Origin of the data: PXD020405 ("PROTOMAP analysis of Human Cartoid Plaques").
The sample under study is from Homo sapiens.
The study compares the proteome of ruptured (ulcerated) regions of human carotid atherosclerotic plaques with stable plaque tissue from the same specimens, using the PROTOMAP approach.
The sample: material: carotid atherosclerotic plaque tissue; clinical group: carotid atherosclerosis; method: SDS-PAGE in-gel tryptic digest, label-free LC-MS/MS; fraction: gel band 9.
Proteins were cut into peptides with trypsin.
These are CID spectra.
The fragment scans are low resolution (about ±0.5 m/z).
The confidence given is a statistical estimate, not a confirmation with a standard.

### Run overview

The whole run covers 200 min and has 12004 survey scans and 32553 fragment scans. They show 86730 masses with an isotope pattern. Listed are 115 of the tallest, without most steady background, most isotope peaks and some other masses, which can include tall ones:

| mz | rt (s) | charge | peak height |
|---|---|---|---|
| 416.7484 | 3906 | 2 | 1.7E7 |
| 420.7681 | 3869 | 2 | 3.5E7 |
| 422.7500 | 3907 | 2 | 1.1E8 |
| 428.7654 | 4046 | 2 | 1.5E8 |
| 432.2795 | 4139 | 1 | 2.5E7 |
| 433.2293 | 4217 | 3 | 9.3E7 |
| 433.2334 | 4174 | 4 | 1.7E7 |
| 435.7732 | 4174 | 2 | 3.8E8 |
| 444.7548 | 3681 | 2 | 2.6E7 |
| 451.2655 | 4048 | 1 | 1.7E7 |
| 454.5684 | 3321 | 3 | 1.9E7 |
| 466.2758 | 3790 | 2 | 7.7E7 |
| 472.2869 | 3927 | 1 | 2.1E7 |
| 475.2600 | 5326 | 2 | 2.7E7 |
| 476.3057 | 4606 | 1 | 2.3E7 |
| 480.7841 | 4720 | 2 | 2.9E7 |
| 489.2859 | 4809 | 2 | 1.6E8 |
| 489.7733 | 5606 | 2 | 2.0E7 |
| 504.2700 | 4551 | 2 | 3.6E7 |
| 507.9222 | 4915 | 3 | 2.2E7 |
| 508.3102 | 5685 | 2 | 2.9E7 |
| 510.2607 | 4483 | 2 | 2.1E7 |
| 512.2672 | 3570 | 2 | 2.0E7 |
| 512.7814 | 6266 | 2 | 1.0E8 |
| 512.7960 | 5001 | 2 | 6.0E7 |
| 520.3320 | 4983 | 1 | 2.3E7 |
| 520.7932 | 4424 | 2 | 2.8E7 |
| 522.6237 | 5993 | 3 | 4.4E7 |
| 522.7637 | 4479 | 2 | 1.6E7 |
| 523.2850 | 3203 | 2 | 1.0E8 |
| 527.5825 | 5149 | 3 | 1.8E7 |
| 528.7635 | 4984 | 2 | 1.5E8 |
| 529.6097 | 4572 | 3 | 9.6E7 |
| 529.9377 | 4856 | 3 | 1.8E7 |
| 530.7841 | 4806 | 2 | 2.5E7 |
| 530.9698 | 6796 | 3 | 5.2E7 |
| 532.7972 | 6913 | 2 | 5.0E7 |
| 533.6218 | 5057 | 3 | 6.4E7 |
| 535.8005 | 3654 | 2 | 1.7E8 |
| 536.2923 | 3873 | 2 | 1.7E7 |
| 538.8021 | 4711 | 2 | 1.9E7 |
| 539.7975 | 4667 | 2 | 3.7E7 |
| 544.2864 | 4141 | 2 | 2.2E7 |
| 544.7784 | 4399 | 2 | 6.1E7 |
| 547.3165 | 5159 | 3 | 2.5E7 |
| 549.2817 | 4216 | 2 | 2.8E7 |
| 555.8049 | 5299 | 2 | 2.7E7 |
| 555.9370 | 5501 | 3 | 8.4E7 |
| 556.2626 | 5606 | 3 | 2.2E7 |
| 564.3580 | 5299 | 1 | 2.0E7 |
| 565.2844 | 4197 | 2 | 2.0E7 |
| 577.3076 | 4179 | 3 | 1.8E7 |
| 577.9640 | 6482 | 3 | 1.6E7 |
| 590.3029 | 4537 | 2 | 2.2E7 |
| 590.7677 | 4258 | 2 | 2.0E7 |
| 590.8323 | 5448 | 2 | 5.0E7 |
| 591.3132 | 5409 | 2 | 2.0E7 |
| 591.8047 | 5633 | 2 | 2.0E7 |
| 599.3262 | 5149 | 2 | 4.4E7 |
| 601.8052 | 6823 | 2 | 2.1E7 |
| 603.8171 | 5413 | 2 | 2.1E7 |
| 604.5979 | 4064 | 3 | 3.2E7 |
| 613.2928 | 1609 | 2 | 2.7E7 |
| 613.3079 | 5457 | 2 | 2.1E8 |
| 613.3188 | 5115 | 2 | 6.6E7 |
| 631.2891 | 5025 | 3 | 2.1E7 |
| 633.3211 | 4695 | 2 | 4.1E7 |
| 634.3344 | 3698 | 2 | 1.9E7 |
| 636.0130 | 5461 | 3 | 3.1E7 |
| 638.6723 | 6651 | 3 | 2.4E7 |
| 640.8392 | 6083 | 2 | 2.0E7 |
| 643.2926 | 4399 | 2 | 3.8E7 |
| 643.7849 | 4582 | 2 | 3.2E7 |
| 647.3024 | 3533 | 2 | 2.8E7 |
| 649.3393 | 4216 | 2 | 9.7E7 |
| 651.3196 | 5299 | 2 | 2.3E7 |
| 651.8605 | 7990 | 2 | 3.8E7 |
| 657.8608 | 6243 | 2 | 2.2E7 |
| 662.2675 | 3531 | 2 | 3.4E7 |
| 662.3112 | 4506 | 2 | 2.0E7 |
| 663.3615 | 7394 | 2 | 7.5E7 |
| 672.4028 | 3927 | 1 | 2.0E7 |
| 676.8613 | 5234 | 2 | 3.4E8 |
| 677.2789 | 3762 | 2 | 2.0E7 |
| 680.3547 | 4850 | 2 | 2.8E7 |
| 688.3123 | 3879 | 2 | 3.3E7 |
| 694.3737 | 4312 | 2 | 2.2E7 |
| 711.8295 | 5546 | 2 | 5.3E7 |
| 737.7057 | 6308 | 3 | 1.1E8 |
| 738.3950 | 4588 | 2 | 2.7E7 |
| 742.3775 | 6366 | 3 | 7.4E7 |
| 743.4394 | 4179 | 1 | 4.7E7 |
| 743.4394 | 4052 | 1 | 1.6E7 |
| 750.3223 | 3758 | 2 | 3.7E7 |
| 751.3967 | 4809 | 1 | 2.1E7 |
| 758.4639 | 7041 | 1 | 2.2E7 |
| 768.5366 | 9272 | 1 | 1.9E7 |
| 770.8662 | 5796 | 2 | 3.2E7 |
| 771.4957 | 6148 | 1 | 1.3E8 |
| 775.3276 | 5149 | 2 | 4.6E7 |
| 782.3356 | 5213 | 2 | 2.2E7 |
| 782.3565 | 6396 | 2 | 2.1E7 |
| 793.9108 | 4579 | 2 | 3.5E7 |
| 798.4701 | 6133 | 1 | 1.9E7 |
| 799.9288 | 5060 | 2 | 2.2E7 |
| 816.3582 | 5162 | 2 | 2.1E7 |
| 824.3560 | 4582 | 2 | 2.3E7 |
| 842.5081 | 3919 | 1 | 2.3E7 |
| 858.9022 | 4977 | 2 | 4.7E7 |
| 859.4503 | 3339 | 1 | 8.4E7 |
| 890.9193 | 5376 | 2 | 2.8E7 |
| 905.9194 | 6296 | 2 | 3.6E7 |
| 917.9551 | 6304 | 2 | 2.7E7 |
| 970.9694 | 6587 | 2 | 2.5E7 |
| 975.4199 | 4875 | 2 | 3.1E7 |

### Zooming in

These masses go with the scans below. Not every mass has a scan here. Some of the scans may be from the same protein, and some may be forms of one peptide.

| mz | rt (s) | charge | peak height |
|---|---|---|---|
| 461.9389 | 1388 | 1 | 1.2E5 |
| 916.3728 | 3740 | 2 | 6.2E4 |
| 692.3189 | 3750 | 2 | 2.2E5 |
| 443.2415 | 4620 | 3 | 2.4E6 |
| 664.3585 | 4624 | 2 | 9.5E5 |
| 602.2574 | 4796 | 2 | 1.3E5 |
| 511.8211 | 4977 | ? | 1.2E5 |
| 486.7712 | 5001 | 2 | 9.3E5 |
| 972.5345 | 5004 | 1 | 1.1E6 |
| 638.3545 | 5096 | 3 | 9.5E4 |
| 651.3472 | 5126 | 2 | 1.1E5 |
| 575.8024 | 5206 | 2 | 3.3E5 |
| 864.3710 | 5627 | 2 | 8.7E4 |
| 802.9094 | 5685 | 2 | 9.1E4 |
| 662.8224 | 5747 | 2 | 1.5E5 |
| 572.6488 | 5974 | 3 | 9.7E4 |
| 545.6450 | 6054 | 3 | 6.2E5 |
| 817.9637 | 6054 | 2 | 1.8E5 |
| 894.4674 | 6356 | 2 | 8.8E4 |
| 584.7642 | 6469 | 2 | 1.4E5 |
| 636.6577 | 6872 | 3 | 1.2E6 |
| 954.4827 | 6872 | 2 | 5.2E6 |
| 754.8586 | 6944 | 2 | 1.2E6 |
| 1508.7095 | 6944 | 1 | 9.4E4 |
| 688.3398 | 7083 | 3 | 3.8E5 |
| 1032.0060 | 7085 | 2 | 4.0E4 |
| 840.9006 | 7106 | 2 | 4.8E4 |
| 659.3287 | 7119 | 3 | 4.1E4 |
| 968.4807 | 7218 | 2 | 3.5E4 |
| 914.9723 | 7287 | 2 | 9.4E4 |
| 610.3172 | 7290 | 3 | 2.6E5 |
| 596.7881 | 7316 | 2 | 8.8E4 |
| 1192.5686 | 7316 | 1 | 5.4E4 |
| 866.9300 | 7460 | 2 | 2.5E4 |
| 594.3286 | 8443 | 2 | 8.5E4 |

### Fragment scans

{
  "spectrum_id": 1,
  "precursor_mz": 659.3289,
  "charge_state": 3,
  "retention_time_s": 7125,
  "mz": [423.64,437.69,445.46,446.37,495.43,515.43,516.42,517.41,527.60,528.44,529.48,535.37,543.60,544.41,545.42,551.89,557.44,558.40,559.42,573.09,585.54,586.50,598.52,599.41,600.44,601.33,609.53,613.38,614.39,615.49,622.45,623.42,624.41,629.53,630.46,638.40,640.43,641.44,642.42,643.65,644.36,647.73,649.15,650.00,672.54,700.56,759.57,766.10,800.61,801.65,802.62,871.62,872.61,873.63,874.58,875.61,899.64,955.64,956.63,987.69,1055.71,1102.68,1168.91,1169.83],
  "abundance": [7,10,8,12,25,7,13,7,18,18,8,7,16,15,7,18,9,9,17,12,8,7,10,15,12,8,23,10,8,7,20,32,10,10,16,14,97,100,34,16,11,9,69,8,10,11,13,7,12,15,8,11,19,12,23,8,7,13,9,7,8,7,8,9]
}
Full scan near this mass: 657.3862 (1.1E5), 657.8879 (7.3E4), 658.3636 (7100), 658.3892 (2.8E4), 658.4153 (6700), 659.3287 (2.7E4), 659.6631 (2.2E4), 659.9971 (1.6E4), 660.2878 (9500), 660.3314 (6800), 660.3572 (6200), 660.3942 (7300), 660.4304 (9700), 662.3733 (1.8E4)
Marked peaks:
* 446.37 = y_4
* 559.42 = y_5
* 672.54 = y_6
* 759.57 = y_7
* 987.69 = y_9
* 800.61 = y_14++
* 495.43 = b_8++
* 609.53 = b_10++
* 766.10 = b_13++
* 801.65 = b_14++
* 700.56 = b_12-H2O++
* 437.69 = y_8++ or b_7++
* 551.89 = y_10++ or b_9++
* 874.58 = y_8 or b_7
ID: M(ox)DNNRNLDLDSIIAEVK, confident, 99%
Protein: Keratin, type II cytoskeletal 5 (KRT5, P13647) (or a close relative), a common contaminant

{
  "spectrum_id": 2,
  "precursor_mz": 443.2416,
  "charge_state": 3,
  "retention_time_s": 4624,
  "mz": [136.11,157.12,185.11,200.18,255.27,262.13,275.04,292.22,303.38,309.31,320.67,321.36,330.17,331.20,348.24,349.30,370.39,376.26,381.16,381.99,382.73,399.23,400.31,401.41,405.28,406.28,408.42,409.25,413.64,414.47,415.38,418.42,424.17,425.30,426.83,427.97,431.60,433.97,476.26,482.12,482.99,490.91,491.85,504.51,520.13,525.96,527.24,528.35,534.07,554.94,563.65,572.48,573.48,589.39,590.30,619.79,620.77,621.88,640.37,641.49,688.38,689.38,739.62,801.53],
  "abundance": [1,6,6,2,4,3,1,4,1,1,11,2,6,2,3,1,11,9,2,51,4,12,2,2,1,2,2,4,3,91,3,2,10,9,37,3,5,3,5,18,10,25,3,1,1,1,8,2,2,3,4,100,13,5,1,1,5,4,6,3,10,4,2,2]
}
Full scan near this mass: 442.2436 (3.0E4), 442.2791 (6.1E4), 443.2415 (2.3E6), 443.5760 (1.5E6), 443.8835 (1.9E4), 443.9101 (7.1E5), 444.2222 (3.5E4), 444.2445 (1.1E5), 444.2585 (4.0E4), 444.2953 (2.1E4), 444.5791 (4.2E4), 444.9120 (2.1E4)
Marked peaks:
* 262.13 = y_2
* 399.23 = y_3
* 200.18 = y_3++
* 527.24 = y_4
* 640.37 = y_5
* 320.67 = y_5++
* 370.39 = y_6++
* 426.83 = y_7++
* 490.91 = y_8++
* 572.48 = y_9++
* 381.99 = y_9+++
* 620.77 = y_10++
* 414.47 = y_10+++
* 185.11 = b_2
* 348.24 = b_3
* 476.26 = b_4
* 589.39 = b_5
* 688.38 = b_6
* 330.17 = b_3-H2O
* 400.31 = y_3 iso1
* 528.35 = y_4 iso1
* 590.30 = b_5 iso1
* 641.49 = y_5 iso1
* 689.38 = b_6 iso1
ID: SPYQLVLQHSR, confident, 99%
Protein: Transforming growth factor-beta-induced protein ig-h3 (TGFBI, Q15582)

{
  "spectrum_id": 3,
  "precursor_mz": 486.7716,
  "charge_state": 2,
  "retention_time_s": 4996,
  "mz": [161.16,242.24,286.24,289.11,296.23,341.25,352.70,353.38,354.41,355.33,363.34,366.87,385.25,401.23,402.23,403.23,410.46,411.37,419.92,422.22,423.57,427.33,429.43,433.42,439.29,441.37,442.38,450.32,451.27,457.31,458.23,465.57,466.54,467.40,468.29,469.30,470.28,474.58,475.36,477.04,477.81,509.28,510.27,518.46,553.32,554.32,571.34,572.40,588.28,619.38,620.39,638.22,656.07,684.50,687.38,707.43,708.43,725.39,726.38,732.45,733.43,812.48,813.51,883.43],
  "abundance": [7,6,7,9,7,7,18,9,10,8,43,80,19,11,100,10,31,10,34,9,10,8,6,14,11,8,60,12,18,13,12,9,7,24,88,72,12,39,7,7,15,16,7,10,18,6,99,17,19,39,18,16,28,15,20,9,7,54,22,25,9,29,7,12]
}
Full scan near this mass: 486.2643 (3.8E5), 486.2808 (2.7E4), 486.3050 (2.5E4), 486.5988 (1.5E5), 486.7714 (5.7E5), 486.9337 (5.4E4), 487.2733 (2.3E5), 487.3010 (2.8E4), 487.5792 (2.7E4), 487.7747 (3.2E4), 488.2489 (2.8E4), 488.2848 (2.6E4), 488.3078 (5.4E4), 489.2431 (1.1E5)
Marked peaks:
* 161.16 = y_2
* 289.11 = y_3
* 402.23 = y_4
* 588.28 = y_6
* 687.38 = y_7
* 286.24 = b_3
* 385.25 = b_4
* 442.38 = b_5
* 571.34 = b_6
* 684.50 = b_7
* 812.48 = b_8
* 883.43 = b_9
* 553.32 = b_6-H2O
* 477.81 = prec-H2O++
* 403.23 = y_4 iso1
* 572.40 = b_6 iso1
* 813.51 = b_8 iso1
ID: LATVGELQAA, confident, 99%
Protein: Versican core protein (VCAN, P13611)

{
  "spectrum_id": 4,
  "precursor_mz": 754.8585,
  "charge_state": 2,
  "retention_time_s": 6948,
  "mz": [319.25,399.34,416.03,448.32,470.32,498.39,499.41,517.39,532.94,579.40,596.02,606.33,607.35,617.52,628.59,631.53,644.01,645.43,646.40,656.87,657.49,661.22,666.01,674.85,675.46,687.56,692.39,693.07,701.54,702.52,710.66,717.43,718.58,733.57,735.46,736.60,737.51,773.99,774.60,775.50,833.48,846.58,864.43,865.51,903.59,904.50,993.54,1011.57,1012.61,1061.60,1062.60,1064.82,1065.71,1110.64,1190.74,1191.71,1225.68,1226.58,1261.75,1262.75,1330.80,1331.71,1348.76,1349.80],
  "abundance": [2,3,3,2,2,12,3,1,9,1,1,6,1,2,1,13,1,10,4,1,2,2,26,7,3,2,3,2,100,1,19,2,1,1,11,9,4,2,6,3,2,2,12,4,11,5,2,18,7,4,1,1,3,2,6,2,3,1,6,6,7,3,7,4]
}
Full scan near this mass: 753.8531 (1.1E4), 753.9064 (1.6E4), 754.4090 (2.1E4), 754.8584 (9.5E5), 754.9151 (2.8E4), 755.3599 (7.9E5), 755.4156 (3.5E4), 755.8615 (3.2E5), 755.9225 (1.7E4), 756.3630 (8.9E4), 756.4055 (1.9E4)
Marked peaks:
* 319.25 = y_4
* 448.32 = y_5
* 606.33 = y_7
* 735.46 = y_8
* 864.43 = y_9
* 1011.57 = y_10
* 1110.64 = y_11
* 1225.68 = y_12
* 399.34 = b_4
* 498.39 = b_5
* 645.43 = b_6
* 774.60 = b_7
* 903.59 = b_8
* 1061.60 = b_10
* 1190.74 = b_11
* 1261.75 = b_12
* 1348.76 = b_13
* 993.54 = y_10-H2O
* 1330.80 = b_13-H2O
* 499.41 = b_5 iso1
* 607.35 = y_7 iso1
* 646.40 = b_6 iso1
* 775.50 = b_7 iso1
* 865.51 = y_9 iso1
* 904.50 = b_8 iso1
* 1012.61 = y_10 iso1
* 1062.60 = b_10 iso1
* 1191.71 = b_11 iso1
* 1226.58 = y_12 iso1
* 1262.75 = b_12 iso1
* 1331.71 = b_13-H2O iso1
* 1349.80 = b_13 iso1
ID: AVLDVFEEGTEASAA, confident, 99%
Protein: Alpha-1-antichymotrypsin (SERPINA3, P01011)

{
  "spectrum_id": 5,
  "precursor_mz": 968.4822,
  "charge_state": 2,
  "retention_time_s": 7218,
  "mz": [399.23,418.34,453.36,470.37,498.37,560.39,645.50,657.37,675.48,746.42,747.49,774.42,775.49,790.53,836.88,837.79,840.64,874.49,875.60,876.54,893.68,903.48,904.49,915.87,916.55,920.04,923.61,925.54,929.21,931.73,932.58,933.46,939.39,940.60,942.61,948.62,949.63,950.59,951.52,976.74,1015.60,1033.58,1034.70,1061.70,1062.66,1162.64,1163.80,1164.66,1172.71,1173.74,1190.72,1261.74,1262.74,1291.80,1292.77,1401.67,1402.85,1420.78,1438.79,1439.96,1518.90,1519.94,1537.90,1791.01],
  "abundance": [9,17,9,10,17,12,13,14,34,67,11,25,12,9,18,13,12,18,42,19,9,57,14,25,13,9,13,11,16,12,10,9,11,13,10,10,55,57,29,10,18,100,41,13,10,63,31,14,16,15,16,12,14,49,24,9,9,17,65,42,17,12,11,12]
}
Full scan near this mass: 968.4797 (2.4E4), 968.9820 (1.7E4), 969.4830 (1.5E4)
Against scan 4, this peptide measures about 427.25 Da heavier. Shared peaks include scan 4's b_4, b_5, b_6, b_7, b_8, b_10, b_11 and b_12. Moved by the same mass: that scan's y_4 to 746.42 (y_8 here), y_5 to 875.60 (y_9 here), y_7 to 1033.58 (y_11 here), y_8 to 1162.64 (y_12 here), y_9 to 1291.80 (y_13 here).
Marked peaks:
* 418.34 = y_4
* 560.39 = y_6
* 675.48 = y_7
* 746.42 = y_8
* 875.60 = y_9
* 1033.58 = y_11
* 1162.64 = y_12
* 1291.80 = y_13
* 1438.79 = y_14
* 1537.90 = y_15
* 399.23 = b_4
* 498.37 = b_5
* 645.50 = b_6
* 774.42 = b_7
* 903.48 = b_8
* 1061.70 = b_10
* 1190.72 = b_11
* 1261.74 = b_12
* 1518.90 = b_15
* 657.37 = y_7-H2O
* 1015.60 = y_11-H2O
* 942.61 = b_9-H2O
* 1172.71 = b_11-H2O
* 470.37 = a_5
* 747.49 = y_8 iso1
* 775.49 = b_7 iso1
* 876.54 = y_9 iso1
* 904.49 = b_8 iso1
* 1034.70 = y_11 iso1
* 1062.66 = b_10 iso1
* 1163.80 = y_12 iso1
* 1173.74 = b_11-H2O iso1
* 1292.77 = y_13 iso1
* 1439.96 = y_14 iso1
* 1519.94 = b_15 iso1
ID: AVLDVFEEGTEAS(fo)AATAVK, fairly confident, 85%
Protein: Alpha-1-antichymotrypsin (SERPINA3, P01011)

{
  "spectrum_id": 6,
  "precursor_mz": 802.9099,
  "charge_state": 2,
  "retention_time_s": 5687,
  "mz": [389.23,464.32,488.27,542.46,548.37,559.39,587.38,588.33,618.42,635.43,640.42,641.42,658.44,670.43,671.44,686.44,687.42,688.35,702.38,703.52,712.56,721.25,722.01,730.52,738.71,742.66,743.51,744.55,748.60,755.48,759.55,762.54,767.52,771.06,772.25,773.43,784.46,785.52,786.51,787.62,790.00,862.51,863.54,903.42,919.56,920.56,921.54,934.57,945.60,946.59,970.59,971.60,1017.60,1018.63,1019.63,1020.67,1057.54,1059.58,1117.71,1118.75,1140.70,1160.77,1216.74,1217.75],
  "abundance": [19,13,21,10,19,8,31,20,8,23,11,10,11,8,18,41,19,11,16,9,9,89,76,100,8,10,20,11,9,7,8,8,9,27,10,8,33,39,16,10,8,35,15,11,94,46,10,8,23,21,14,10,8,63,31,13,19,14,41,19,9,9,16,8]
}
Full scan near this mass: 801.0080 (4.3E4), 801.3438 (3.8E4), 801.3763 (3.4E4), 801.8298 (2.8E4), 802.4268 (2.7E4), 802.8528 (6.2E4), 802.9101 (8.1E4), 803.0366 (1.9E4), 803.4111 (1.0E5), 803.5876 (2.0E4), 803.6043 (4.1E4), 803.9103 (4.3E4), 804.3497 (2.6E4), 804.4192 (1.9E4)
Marked peaks: none made
ID: unidentified

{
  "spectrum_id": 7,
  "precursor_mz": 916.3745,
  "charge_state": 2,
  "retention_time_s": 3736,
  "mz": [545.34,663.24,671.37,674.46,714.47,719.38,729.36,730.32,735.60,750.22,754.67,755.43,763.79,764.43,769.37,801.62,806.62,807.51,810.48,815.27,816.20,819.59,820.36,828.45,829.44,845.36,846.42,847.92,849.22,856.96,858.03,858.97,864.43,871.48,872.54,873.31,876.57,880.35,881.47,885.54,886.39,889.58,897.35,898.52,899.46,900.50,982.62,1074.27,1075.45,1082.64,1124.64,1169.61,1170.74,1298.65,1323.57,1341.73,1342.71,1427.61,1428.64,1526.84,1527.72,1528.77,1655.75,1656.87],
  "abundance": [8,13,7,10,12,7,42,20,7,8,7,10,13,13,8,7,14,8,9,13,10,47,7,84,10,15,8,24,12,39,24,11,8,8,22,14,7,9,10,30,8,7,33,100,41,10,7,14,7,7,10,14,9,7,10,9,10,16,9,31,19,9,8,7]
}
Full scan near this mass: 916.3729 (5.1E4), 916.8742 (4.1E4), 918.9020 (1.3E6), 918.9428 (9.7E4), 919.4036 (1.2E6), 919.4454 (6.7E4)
Marked peaks:
* 871.48 = y_8
* 1082.64 = y_11
* 1169.61 = y_12
* 1341.73 = y_14
* 671.37 = y_14++
* 735.60 = y_15++
* 663.24 = b_6
* 750.22 = b_7
* 864.43 = b_9
* 1298.65 = b_13
* 1427.61 = b_14
* 714.47 = b_14++
* 1526.84 = b_15
* 1655.75 = b_16
* 828.45 = b_16++
* 856.96 = b_17++
* 1323.57 = y_14-H2O
* 1170.74 = y_12 iso1
* 1428.64 = b_14 iso1
* 1527.72 = b_15 iso1
* 1656.87 = b_16 iso1
ID: DSC(cam)QGDSGGPHVTEVEGT, confident, 99%
Protein: Coagulation factor IX (F9, P00740)

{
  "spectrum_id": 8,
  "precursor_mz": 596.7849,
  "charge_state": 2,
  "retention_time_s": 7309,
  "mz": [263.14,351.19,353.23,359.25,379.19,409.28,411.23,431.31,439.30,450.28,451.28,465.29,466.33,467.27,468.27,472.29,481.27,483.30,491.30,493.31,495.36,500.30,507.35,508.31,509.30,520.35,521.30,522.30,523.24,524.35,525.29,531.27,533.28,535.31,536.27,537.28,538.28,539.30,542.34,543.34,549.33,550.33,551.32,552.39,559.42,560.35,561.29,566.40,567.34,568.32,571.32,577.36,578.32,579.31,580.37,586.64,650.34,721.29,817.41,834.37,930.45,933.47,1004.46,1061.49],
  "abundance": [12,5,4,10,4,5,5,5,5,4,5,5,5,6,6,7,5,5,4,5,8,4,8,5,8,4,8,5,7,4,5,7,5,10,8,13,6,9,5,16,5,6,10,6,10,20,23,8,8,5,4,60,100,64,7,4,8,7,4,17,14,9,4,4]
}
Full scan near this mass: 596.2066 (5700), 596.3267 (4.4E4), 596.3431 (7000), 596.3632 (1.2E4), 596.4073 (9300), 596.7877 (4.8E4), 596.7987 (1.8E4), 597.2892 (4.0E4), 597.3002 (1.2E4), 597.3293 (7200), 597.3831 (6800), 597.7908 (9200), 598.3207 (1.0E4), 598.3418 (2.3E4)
Marked peaks:
* 359.25 = y_4
* 472.29 = y_5
* 543.34 = y_6
* 450.28 = b_4
* 521.30 = b_5
* 650.34 = b_6
* 721.29 = b_7
* 834.37 = b_8
* 933.47 = b_9
* 1004.46 = b_10
* 1061.49 = b_11
* 493.31 = a_5
ID: SAMC(cam)AEAIVAGL, fairly confident, 85%
Protein: Transforming growth factor-beta-induced protein ig-h3 (TGFBI, Q15582)

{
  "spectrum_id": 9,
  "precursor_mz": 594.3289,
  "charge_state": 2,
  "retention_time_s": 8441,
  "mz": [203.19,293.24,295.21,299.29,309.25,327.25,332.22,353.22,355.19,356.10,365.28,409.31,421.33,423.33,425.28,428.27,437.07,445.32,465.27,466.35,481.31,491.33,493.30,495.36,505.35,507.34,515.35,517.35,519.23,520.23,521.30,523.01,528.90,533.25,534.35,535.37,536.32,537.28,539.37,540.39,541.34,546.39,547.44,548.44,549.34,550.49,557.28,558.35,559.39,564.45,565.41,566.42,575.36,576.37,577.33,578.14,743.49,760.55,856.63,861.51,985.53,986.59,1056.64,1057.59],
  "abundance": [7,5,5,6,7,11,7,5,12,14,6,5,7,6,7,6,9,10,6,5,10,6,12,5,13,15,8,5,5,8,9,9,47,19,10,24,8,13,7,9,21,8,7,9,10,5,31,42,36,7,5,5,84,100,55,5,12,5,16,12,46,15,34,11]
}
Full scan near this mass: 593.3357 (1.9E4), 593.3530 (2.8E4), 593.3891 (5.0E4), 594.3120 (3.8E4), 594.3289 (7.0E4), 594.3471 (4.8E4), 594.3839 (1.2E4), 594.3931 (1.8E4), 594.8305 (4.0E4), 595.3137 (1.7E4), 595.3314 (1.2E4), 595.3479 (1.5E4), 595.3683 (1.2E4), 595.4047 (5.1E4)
Marked peaks:
* 203.19 = y_2
* 332.22 = y_3
* 445.32 = y_4
* 558.35 = y_5
* 760.55 = y_7
* 861.51 = y_8
* 327.25 = b_4
* 428.27 = b_5
* 515.35 = b_6
* 743.49 = b_8
* 856.63 = b_9
* 985.53 = b_10
* 1056.64 = b_11
* 540.39 = y_5-H2O
* 541.34 = y_5-NH3
* 309.25 = b_4-H2O
* 299.29 = a_4
* 986.59 = b_10 iso1
* 1057.59 = b_11 iso1
ID: AAAITSDILEAL, confident, 99%
Protein: Periostin (POSTN, Q15063)

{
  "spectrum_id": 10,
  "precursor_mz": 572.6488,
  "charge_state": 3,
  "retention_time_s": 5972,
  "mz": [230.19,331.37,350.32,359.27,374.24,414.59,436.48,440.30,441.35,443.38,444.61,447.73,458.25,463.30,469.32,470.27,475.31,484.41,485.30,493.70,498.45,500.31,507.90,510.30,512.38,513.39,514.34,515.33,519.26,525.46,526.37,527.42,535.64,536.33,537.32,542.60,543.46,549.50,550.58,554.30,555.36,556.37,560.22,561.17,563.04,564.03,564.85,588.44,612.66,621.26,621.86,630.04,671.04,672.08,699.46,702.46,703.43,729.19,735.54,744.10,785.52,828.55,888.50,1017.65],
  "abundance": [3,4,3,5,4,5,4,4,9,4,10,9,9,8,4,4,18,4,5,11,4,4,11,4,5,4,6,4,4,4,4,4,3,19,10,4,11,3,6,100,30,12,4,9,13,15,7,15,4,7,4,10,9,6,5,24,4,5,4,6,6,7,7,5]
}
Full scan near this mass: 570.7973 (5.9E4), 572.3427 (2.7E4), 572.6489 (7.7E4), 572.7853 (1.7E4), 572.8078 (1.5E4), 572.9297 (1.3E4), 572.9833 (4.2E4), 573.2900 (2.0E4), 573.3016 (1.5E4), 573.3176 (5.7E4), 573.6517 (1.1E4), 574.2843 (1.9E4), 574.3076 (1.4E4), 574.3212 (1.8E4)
Marked peaks:
* 374.24 = y_3
* 475.31 = y_4
* 588.44 = y_5
* 702.46 = y_6
* 888.50 = y_7
* 444.61 = y_7++
* 1017.65 = y_8
* 630.04 = y_10++
* 744.10 = y_12++
* 230.19 = b_2
* 359.27 = b_3
* 458.25 = b_4
* 699.46 = b_6
* 828.55 = b_7
* 507.90 = b_8++
* 785.52 = b_13++
* 440.30 = b_4-H2O
* 441.35 = b_4-NH3
* 554.30 = b_5-NH3
* 543.46 = a_5
* 555.36 = b_5-NH3 iso1
* 703.43 = y_6 iso1
ID: TKEVIQEWNLTNIK, confident, 99%
Protein: Talin-1 (TLN1, Q9Y490)

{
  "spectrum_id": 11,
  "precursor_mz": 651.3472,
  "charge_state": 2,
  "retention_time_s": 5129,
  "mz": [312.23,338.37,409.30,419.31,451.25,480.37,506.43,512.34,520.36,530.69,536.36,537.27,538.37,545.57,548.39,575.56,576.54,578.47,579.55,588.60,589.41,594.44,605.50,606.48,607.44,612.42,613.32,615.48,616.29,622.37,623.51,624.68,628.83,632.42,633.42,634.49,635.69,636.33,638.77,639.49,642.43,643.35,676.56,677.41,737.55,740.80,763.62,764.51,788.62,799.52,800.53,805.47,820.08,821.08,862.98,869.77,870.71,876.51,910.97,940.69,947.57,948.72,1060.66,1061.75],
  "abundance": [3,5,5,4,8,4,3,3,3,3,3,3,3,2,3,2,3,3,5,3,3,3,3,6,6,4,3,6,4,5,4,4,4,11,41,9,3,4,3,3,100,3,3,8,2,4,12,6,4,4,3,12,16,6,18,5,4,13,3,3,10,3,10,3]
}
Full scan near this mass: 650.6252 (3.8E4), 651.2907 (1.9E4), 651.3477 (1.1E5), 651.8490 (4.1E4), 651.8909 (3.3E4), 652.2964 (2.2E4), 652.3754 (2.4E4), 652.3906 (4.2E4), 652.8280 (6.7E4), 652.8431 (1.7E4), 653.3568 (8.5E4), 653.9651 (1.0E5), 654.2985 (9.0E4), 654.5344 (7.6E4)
Marked peaks:
* 419.31 = y_3
* 548.39 = y_4
* 677.41 = y_5
* 805.47 = y_6
* 876.51 = y_7
* 947.57 = y_8
* 1060.66 = y_9
* 338.37 = b_3-NH3
* 409.30 = b_4-NH3
* 480.37 = b_5-NH3
* 607.44 = b_6-H2O
* 737.55 = b_7-NH3
* 642.43 = prec-H2O++
* 948.72 = y_8 iso1
* 1061.75 = y_9 iso1
ID: QIIAAQEEMLR, confident, 99%
Protein: Talin-1 (TLN1, Q9Y490)

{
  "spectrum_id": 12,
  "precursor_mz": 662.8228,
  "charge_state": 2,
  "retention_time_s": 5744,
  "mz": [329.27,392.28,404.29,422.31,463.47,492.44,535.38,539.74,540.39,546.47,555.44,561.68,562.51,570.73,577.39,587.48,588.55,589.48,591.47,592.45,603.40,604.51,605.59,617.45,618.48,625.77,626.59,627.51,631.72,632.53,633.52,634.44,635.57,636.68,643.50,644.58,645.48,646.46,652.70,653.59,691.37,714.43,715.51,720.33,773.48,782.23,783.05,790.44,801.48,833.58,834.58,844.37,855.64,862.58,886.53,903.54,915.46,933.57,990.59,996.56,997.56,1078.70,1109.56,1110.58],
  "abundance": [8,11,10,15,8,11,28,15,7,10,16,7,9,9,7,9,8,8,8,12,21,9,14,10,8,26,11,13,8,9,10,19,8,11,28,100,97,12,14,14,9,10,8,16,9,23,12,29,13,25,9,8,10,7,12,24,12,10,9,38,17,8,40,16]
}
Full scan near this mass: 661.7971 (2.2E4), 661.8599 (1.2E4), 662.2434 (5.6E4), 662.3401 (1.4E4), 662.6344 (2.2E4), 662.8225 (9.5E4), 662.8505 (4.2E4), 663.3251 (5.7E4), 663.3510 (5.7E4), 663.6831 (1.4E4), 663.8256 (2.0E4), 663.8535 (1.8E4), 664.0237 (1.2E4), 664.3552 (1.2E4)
Marked peaks:
* 422.31 = y_5
* 535.38 = y_6
* 634.44 = y_7
* 862.58 = y_9
* 933.57 = y_10
* 392.28 = b_3
* 577.39 = b_5
* 691.37 = b_6
* 790.44 = b_7
* 903.54 = b_8
* 990.59 = b_9
* 404.29 = y_5-H2O
* 844.37 = y_9-H2O
* 1078.70 = y_11-H2O
* 886.53 = b_8-NH3
* 635.57 = y_7 iso1
ID: DLYANNVLSGGTT, confident, 99%
Protein: Actin, aortic smooth muscle (ACTA2, P62736) (or a close relative)

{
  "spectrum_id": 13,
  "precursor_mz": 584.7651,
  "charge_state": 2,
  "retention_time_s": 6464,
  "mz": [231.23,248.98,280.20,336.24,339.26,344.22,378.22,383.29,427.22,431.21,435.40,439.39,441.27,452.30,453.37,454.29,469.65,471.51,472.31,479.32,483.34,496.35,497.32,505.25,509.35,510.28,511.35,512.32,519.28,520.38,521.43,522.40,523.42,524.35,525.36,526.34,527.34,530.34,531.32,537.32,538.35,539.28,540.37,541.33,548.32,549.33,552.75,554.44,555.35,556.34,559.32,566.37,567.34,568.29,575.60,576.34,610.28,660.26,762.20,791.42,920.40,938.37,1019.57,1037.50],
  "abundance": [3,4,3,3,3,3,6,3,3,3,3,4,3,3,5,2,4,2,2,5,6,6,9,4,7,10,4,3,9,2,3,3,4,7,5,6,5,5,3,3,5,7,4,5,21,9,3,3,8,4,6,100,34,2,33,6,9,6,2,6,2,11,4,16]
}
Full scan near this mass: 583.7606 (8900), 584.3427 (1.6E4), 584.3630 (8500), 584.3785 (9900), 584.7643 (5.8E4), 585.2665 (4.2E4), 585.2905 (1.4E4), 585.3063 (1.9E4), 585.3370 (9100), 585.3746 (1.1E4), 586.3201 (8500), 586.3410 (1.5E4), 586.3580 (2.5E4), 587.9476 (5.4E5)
Marked peaks:
* 231.23 = y_2
* 378.22 = y_3
* 509.35 = y_4
* 610.28 = y_5
* 344.22 = b_3
* 431.21 = b_4
* 559.32 = b_5
* 660.26 = b_6
* 791.42 = b_7
* 938.37 = b_8
* 1037.50 = b_9
* 541.33 = b_5-H2O
* 920.40 = b_8-H2O
* 575.60 = prec-H2O++
ID: DLDSQTMM(ox)VL, confident, 98%
Protein: Alpha-1-antichymotrypsin (SERPINA3, P01011)

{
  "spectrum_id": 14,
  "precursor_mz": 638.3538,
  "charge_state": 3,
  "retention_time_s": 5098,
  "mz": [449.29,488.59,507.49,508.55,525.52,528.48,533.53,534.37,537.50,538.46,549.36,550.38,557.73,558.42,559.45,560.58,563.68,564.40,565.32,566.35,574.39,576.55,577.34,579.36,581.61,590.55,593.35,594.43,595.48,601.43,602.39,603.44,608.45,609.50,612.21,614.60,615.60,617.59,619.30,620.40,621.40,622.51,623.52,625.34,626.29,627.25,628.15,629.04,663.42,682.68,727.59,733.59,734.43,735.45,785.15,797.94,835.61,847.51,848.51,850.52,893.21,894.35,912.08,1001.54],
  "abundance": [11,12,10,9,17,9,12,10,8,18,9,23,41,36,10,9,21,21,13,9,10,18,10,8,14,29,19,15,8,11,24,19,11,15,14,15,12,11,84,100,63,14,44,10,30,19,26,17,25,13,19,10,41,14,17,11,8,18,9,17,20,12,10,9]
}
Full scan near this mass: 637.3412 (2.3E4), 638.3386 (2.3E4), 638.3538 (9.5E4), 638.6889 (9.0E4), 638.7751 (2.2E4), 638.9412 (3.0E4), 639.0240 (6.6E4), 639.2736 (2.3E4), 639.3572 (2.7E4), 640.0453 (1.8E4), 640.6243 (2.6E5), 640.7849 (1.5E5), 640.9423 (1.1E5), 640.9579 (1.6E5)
Marked peaks:
* 449.29 = y_4
* 550.38 = y_5
* 663.42 = y_6
* 734.43 = y_7
* 847.51 = y_8
* 488.59 = y_9++
* 893.21 = y_17++
* 528.48 = b_5
* 625.34 = b_6
* 590.55 = b_11++
* 682.68 = b_13++
* 735.45 = y_7 iso1
* 848.51 = y_8 iso1
ID: KGDVKPLAEQIAITAGC(pam)K, leaning, 65%
Protein: Liver carboxylesterase 1 (CES1, P23141), if the peptide is right

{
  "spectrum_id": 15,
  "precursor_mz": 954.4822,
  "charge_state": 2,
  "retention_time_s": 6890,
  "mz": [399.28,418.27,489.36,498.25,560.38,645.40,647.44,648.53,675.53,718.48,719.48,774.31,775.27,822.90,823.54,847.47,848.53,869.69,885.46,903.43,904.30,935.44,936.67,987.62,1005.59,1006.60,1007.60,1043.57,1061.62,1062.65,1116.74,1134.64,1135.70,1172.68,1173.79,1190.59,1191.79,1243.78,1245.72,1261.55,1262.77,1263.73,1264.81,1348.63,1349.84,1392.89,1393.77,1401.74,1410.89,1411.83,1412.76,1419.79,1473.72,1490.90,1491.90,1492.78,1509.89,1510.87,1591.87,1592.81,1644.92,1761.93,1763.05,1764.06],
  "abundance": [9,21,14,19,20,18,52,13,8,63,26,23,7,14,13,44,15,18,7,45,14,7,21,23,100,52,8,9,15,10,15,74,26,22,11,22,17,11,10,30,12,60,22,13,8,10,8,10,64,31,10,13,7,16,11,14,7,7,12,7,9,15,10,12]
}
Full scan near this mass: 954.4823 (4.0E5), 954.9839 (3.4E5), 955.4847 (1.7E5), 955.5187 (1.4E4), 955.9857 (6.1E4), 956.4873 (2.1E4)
Against scan 5, this peptide measures about 28.00 Da lighter. Recurring here: scan 5's b_6, b_7, b_8, b_10, b_11, b_12, y_4 and y_6. Moved by the same mass: scan 5's y_7 to 647.44, y_8 to 718.48, y_9 to 847.47, y_11 to 1005.59, y_12 to 1134.64.
Marked peaks:
* 418.27 = y_4
* 489.36 = y_5
* 560.38 = y_6
* 647.44 = y_7
* 718.48 = y_8
* 847.47 = y_9
* 1005.59 = y_11
* 1134.64 = y_12
* 1263.73 = y_13
* 1410.89 = y_14
* 1509.89 = y_15
* 869.69 = y_17++
* 399.28 = b_4
* 498.25 = b_5
* 645.40 = b_6
* 774.31 = b_7
* 903.43 = b_8
* 1061.62 = b_10
* 1190.59 = b_11
* 1261.55 = b_12
* 1348.63 = b_13
* 1419.79 = b_14
* 1591.87 = b_16
* 1761.93 = b_18
* 987.62 = y_11-H2O
* 1245.72 = y_13-H2O
* 1492.78 = y_15-NH3
* 885.46 = b_8-H2O
* 1043.57 = b_10-H2O
* 1172.68 = b_11-H2O
* 1401.74 = b_14-H2O
* 1473.72 = b_15-NH3
* 648.53 = y_7 iso1
* 719.48 = y_8 iso1
* 775.27 = b_7 iso1
* 848.53 = y_9 iso1
* 904.30 = b_8 iso1
* 1006.60 = y_11 iso1
* 1062.65 = b_10 iso1
* 1135.70 = y_12 iso1
* 1173.79 = b_11-H2O iso1
* 1191.79 = b_11 iso1
* 1264.81 = y_13 iso1
* 1411.83 = y_14 iso1
* 1510.87 = y_15 iso1
* 1592.81 = b_16 iso1
* 1763.05 = b_18 iso1
ID: AVLDVFEEGTEASAATAVK, confident, 99%
Protein: Alpha-1-antichymotrypsin (SERPINA3, P01011)

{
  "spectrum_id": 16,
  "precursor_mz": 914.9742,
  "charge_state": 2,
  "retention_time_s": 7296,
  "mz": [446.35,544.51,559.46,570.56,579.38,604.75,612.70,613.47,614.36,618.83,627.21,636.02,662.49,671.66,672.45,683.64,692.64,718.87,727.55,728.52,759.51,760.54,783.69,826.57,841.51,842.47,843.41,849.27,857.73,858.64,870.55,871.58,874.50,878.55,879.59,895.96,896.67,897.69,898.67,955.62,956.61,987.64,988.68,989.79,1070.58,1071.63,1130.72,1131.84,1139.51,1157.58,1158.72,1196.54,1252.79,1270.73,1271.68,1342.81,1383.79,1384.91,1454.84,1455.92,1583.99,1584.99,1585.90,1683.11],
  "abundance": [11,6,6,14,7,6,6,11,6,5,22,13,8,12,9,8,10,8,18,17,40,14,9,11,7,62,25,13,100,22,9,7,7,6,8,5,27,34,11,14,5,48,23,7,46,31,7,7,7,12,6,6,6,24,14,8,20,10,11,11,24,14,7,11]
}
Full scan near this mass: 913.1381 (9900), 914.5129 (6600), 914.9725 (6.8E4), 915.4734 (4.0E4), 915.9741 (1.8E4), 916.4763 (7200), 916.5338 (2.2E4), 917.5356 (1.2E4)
Compared with scan 1, this peptide measures about 147.03 Da lighter. The peaks in common include that scan's y_4, y_5, y_7 and y_9. Moved by the same mass, divided by the ion's charge: scan 1's b_13++ to 692.64 (b_12++ here).
Marked peaks:
* 446.35 = y_4
* 559.46 = y_5
* 759.51 = y_7
* 874.50 = y_8
* 987.64 = y_9
* 857.73 = y_15++
* 614.36 = b_5
* 727.55 = b_6
* 842.47 = b_7
* 955.62 = b_8
* 1070.58 = b_9
* 1157.58 = b_10
* 579.38 = b_10++
* 1270.73 = b_11
* 636.02 = b_11++
* 1383.79 = b_12
* 692.64 = b_12++
* 1454.84 = b_13
* 1583.99 = b_14
* 1139.51 = b_10-H2O
* 1252.79 = b_11-H2O
* 760.54 = y_7 iso1
* 843.41 = b_7 iso1
* 956.61 = b_8 iso1
* 988.68 = y_9 iso1
* 1071.63 = b_9 iso1
* 1158.72 = b_10 iso1
* 1271.68 = b_11 iso1
* 1384.91 = b_12 iso1
* 1455.92 = b_13 iso1
* 1584.99 = b_14 iso1
ID: DNNRNLDLDSIIAEVK, confident, 99%
Protein: Keratin, type II cytoskeletal 5 (KRT5, P13647) (or a close relative), a common contaminant

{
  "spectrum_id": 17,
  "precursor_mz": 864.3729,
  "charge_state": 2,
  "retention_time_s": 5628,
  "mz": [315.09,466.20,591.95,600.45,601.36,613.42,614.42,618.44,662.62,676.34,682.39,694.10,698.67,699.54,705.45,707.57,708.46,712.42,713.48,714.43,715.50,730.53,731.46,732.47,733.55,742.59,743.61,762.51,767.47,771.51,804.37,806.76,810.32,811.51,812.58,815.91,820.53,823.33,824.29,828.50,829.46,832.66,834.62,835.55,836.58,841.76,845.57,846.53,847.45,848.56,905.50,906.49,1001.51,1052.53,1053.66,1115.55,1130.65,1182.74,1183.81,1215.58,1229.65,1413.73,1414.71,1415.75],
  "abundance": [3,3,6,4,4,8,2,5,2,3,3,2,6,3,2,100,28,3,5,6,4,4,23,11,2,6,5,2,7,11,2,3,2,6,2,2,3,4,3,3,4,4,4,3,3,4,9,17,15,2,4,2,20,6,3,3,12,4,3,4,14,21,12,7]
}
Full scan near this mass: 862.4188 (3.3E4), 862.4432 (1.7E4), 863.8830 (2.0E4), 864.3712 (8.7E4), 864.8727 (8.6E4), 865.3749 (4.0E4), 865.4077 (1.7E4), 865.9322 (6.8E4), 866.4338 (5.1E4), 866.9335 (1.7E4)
Marked peaks:
* 466.20 = y_3
* 613.42 = y_4
* 742.59 = y_5
* 905.50 = y_6
* 1052.53 = y_7
* 1215.58 = y_8
* 1413.73 = y_10
* 707.57 = y_10++
* 771.51 = y_12++
* 315.09 = b_4
* 676.34 = b_7
* 823.33 = b_8
* 1115.55 = b_10
* 614.42 = y_4 iso1
* 906.49 = y_6 iso1
* 1053.66 = y_7 iso1
* 1414.71 = y_10 iso1
ID: DAGAPTYM(ox)YEFQYR, confident, 99%
Protein: Liver carboxylesterase 1 (CES1, P23141)

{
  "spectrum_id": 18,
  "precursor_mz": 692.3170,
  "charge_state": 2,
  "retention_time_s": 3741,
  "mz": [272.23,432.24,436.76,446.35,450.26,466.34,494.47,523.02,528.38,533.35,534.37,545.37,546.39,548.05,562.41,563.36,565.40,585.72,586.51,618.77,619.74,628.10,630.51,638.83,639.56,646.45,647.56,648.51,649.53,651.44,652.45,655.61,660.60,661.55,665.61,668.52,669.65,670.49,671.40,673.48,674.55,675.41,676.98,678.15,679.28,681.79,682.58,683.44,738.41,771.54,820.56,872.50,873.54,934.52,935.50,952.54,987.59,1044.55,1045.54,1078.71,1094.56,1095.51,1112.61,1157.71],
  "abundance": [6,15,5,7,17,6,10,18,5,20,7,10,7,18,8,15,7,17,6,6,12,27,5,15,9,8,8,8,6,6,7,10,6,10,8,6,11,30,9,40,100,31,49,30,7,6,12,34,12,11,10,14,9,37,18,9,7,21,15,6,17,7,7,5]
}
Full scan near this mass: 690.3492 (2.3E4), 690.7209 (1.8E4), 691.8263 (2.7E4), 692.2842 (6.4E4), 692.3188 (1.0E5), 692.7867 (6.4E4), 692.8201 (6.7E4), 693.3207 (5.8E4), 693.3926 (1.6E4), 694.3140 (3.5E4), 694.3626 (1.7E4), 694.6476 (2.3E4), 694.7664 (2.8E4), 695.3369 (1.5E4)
Marked peaks:
* 272.23 = y_2
* 432.24 = y_3
* 533.35 = y_4
* 670.49 = y_5
* 771.54 = y_6
* 872.50 = y_7
* 436.76 = y_7++
* 987.59 = y_8
* 494.47 = y_8++
* 1044.55 = y_9
* 523.02 = y_9++
* 1157.71 = y_10
* 628.10 = y_11++
* 952.54 = b_9
* 1112.61 = b_10
* 652.45 = y_5-H2O
* 934.52 = b_9-H2O
* 1094.56 = b_10-H2O
* 683.44 = prec-H2O++
* 534.37 = y_4 iso1
* 671.40 = y_5 iso1
* 873.54 = y_7 iso1
* 935.50 = b_9-H2O iso1
* 1045.54 = y_9 iso1
* 1095.51 = b_10-H2O iso1
ID: (fo)-TPLGDTTHTC(cam)PR, leaning, 75%; alternatively T(fo)PLGDTTHTC(cam)PR, doubtful, 15%
Protein: Immunoglobulin heavy constant gamma 3 (IGHG3, P01860)

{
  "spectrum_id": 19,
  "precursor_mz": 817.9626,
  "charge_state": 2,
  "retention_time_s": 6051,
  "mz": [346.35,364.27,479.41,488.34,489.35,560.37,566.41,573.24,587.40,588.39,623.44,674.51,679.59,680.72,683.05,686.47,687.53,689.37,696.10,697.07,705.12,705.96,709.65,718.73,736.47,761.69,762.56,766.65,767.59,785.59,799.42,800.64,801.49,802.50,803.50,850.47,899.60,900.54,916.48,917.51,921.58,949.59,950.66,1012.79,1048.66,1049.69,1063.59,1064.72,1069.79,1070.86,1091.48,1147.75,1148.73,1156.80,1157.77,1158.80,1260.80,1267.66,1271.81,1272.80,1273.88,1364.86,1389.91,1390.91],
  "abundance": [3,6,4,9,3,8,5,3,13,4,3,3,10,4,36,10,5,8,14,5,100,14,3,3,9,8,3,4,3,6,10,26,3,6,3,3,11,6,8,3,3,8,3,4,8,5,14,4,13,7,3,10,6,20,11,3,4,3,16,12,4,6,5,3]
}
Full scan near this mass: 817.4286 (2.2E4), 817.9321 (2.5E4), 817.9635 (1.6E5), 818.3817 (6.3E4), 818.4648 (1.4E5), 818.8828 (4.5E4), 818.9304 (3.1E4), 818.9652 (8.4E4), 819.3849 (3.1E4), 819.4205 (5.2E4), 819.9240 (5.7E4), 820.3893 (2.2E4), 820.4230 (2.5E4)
Marked peaks:
* 488.34 = y_4
* 587.40 = y_5
* 686.47 = y_6
* 785.59 = y_7
* 899.60 = y_8
* 1012.79 = y_9
* 1069.79 = y_10
* 1156.80 = y_11
* 1271.81 = y_12
* 705.12 = y_13++
* 364.27 = b_3
* 479.41 = b_4
* 566.41 = b_5
* 623.44 = b_6
* 736.47 = b_7
* 850.47 = b_8
* 949.59 = b_9
* 1048.66 = b_10
* 1147.75 = b_11
* 1260.80 = b_12
* 1389.91 = b_13
* 346.35 = b_3-H2O
* 921.58 = a_9
* 489.35 = y_4 iso1
* 588.39 = y_5 iso1
* 687.53 = y_6 iso1
* 900.54 = y_8 iso1
* 950.66 = b_9 iso1
* 1049.69 = b_10 iso1
* 1070.86 = y_10 iso1
* 1148.73 = b_11 iso1
* 1157.77 = y_11 iso1
* 1272.80 = y_12 iso1
ID: LLHDSGLNVVVLEAR, confident, 99%
Protein: Amine oxidase [flavin-containing] B (MAOB, P27338)

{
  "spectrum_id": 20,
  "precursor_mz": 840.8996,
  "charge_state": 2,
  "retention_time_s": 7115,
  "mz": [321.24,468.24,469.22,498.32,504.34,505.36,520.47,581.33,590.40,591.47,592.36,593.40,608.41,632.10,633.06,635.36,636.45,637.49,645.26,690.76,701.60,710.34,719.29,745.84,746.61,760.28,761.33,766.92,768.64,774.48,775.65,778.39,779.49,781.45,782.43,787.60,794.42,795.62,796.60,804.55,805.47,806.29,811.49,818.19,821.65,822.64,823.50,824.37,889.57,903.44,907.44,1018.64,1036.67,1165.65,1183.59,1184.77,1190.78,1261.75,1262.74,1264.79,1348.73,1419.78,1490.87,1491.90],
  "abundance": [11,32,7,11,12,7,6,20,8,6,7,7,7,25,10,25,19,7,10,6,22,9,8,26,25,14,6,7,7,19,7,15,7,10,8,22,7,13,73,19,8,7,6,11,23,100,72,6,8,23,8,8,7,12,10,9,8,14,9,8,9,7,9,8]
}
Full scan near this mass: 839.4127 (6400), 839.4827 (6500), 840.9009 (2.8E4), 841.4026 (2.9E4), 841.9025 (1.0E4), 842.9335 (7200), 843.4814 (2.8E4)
Relative to scan 4, this peptide measures about 172.08 Da heavier. Shared peaks include that scan's b_5, b_6, b_7, b_8, b_12 and b_13. Shifted by that mass: scan 4's y_7 to 778.39 (y_9 here), y_8 to 907.44 (y_10 here), y_10 to 1183.59 (y_12 here).
Marked peaks:
* 778.39 = y_9
* 907.44 = y_10
* 1183.59 = y_12
* 498.32 = b_5
* 645.26 = b_6
* 774.48 = b_7
* 903.44 = b_8
* 1261.75 = b_12
* 1348.73 = b_13
* 1419.78 = b_14
* 1490.87 = b_15
* 775.65 = b_7 iso1
* 779.49 = y_9 iso1
* 1262.74 = b_12 iso1
* 1491.90 = b_15 iso1
ID: AVLDVFEEGTEASAATA, confident, 99%
Protein: Alpha-1-antichymotrypsin (SERPINA3, P01011)

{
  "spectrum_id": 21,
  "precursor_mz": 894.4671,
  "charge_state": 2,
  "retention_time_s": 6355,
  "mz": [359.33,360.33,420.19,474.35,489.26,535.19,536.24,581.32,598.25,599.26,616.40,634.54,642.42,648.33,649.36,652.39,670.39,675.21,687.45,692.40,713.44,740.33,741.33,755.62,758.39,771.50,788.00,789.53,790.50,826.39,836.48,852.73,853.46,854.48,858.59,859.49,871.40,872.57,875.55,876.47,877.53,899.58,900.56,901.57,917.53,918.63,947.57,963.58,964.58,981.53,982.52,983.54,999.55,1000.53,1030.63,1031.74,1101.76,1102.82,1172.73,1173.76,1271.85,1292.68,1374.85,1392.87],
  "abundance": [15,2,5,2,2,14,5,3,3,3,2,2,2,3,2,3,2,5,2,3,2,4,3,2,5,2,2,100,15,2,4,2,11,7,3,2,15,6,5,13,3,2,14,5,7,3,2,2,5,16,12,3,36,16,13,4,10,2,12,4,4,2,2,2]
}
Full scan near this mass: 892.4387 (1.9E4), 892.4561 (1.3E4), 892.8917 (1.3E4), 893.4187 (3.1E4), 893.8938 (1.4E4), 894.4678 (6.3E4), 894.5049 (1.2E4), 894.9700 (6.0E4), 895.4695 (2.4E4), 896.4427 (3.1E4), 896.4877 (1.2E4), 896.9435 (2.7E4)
Marked peaks:
* 692.40 = y_6
* 789.53 = y_7
* 917.53 = y_8
* 1030.63 = y_9
* 1101.76 = y_10
* 1172.73 = y_11
* 1271.85 = y_12
* 687.45 = b_7
* 758.39 = b_8
* 871.40 = b_9
* 999.55 = b_10
* 1292.68 = b_13
* 771.50 = y_7-H2O
* 900.56 = y_8-NH3
* 598.25 = b_6-H2O
* 670.39 = b_7-NH3
* 740.33 = b_8-H2O
* 853.46 = b_9-H2O
* 981.53 = b_10-H2O
* 489.26 = a_5
* 790.50 = y_7 iso1
* 872.57 = b_9 iso1
* 901.57 = y_8-NH3 iso1
* 918.63 = y_8 iso1
* 1000.53 = b_10 iso1
* 1031.74 = y_9 iso1
* 1102.82 = y_10 iso1
* 1173.76 = y_11 iso1
ID: GTDNEVAALQPPVVQLH, confident, 99%
Protein: Collagen alpha-1(XVIII) chain (COL18A1, P39060)

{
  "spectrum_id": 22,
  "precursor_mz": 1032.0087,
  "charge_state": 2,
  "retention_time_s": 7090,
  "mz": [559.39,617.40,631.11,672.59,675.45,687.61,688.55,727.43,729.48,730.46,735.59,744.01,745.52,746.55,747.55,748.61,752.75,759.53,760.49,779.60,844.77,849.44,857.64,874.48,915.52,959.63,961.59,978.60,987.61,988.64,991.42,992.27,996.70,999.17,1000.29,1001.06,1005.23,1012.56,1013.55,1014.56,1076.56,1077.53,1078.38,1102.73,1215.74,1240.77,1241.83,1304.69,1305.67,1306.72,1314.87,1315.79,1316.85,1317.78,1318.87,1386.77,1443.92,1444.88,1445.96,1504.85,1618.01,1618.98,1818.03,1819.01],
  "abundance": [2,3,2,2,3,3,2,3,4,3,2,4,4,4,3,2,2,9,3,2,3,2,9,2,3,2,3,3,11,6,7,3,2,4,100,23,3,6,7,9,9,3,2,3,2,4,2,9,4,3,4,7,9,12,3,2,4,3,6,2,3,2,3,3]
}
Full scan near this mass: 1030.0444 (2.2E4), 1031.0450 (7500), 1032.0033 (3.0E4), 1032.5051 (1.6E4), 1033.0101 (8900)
Against scan 1, the neutral mass is about 87.04 Da heavier. Recurring here: that scan's y_5, y_6, y_7 and y_9.
Marked peaks:
* 559.39 = y_5
* 672.59 = y_6
* 759.53 = y_7
* 874.48 = y_8
* 987.61 = y_9
* 1102.73 = y_10
* 1215.74 = y_11
* 961.59 = b_8
* 1076.56 = b_9
* 1304.69 = b_11
* 1504.85 = b_13
* 1618.01 = b_14
* 1818.03 = b_16
* 857.64 = y_15++ or y_8-NH3
* 760.49 = y_7 iso1
* 1077.53 = b_9 iso1
* 1305.67 = b_11 iso1
* 1618.98 = b_14 iso1
* 1819.01 = b_16 iso1
ID: SM(ox)DNNRNLDLDSIIAEVK, confident, 99%
Protein: Keratin, type II cytoskeletal 5 (KRT5, P13647) (or a close relative), a common contaminant

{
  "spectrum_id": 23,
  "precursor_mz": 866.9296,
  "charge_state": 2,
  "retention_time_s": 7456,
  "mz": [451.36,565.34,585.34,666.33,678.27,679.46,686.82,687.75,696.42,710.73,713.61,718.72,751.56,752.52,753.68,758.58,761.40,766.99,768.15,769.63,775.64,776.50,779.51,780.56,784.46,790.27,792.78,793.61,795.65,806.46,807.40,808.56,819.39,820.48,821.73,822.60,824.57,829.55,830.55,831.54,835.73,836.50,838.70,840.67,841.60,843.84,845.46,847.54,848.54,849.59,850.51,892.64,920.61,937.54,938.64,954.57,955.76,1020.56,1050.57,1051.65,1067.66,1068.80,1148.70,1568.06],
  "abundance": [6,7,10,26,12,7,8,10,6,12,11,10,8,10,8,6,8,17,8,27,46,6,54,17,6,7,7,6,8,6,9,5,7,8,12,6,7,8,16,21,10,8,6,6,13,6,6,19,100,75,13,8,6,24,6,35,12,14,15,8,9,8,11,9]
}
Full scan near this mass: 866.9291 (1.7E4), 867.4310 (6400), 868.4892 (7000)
Marked peaks:
* 451.36 = y_4
* 565.34 = y_5
* 666.33 = y_6
* 779.51 = y_7
* 892.64 = y_8
* 1020.56 = y_9
* 1148.70 = y_10
* 585.34 = b_5
* 713.61 = b_6
* 841.60 = b_7
* 954.57 = b_8
* 1067.66 = b_9
* 1568.06 = b_14
* 761.40 = y_7-H2O
* 696.42 = b_6-NH3
* 824.57 = b_7-NH3
* 937.54 = b_8-NH3
* 1050.57 = b_9-NH3
* 780.56 = y_7 iso1
* 938.64 = b_8-NH3 iso1
* 955.76 = b_8 iso1
* 1051.65 = b_9-NH3 iso1
ID: NNENLQQILTNATIM(ox), confident, 99%
Protein: U4/U6 small nuclear ribonucleoprotein Prp31 (PRPF31, Q8WWY3)

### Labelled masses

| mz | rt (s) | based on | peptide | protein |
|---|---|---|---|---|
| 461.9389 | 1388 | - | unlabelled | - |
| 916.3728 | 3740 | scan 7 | DSC(cam)QGDSGGPHVTEVEGT | F9 |
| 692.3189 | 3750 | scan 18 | (fo)-TPLGDTTHTC(cam)PR (site uncertain) | IGHG3 |
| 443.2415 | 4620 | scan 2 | SPYQLVLQHSR | TGFBI |
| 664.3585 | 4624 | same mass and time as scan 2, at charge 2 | SPYQLVLQHSR | TGFBI |
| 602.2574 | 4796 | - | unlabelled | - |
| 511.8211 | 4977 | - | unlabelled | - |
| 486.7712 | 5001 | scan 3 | LATVGELQAA | VCAN |
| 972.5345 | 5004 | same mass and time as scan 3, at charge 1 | LATVGELQAA | VCAN |
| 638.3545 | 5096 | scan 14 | KGDVKPLAEQIAITAGC(pam)K (uncertain) | CES1, if the peptide is right |
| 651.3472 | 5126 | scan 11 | QIIAAQEEMLR | TLN1 |
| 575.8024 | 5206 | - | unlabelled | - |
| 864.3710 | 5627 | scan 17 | DAGAPTYM(ox)YEFQYR | CES1 |
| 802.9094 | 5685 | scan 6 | unlabelled | - |
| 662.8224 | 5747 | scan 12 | DLYANNVLSGGTT | ACTA2 (or a close relative) |
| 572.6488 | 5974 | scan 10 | TKEVIQEWNLTNIK | TLN1 |
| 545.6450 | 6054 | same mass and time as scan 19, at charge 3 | LLHDSGLNVVVLEAR | MAOB |
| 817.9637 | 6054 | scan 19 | LLHDSGLNVVVLEAR | MAOB |
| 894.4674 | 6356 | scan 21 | GTDNEVAALQPPVVQLH | COL18A1 |
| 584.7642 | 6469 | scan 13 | DLDSQTMM(ox)VL | SERPINA3 |
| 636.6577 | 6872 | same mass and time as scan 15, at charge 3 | AVLDVFEEGTEASAATAVK | SERPINA3 |
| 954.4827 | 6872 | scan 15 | AVLDVFEEGTEASAATAVK | SERPINA3 |
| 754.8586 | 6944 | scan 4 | AVLDVFEEGTEASAA | SERPINA3 |
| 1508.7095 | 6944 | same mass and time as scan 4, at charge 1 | AVLDVFEEGTEASAA | SERPINA3 |
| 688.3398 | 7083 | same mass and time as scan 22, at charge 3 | SM(ox)DNNRNLDLDSIIAEVK | KRT5 (or a close relative), a contaminant |
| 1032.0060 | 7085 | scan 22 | SM(ox)DNNRNLDLDSIIAEVK | KRT5 (or a close relative), a contaminant |
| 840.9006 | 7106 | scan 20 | AVLDVFEEGTEASAATA | SERPINA3 |
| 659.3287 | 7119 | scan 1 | M(ox)DNNRNLDLDSIIAEVK | KRT5 (or a close relative), a contaminant |
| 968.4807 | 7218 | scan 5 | AVLDVFEEGTEAS(fo)AATAVK | SERPINA3 |
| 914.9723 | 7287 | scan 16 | DNNRNLDLDSIIAEVK | KRT5 (or a close relative), a contaminant |
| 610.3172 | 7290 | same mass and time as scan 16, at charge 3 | DNNRNLDLDSIIAEVK | KRT5 (or a close relative), a contaminant |
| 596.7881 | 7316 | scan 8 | SAMC(cam)AEAIVAGL | TGFBI |
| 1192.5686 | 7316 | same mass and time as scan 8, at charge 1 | SAMC(cam)AEAIVAGL | TGFBI |
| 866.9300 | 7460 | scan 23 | NNENLQQILTNATIM(ox) | PRPF31 |
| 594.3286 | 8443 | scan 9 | AAAITSDILEAL | POSTN |

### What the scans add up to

- Scans 1, 16 and 22: 3 peptides of Keratin, type II cytoskeletal 5 (KRT5, P13647), a common contaminant. These scans cover residues 326-343 of its 590 residues. Each could also come from a close relative.
- Scans 2 and 8: 2 peptides of Transforming growth factor-beta-induced protein ig-h3 (TGFBI, Q15582). These scans cover residues 28-38 and 314-325 of its 683 residues.
- Scans 4, 5, 13, 15 and 20: 4 peptides of Alpha-1-antichymotrypsin (SERPINA3, P01011). These scans cover residues 198-207 and 361-379 of its 423 residues.
- Scans 10 and 11: 2 peptides of Talin-1 (TLN1, Q9Y490). These scans cover residues 344-357 and 2500-2510 of its 2541 residues.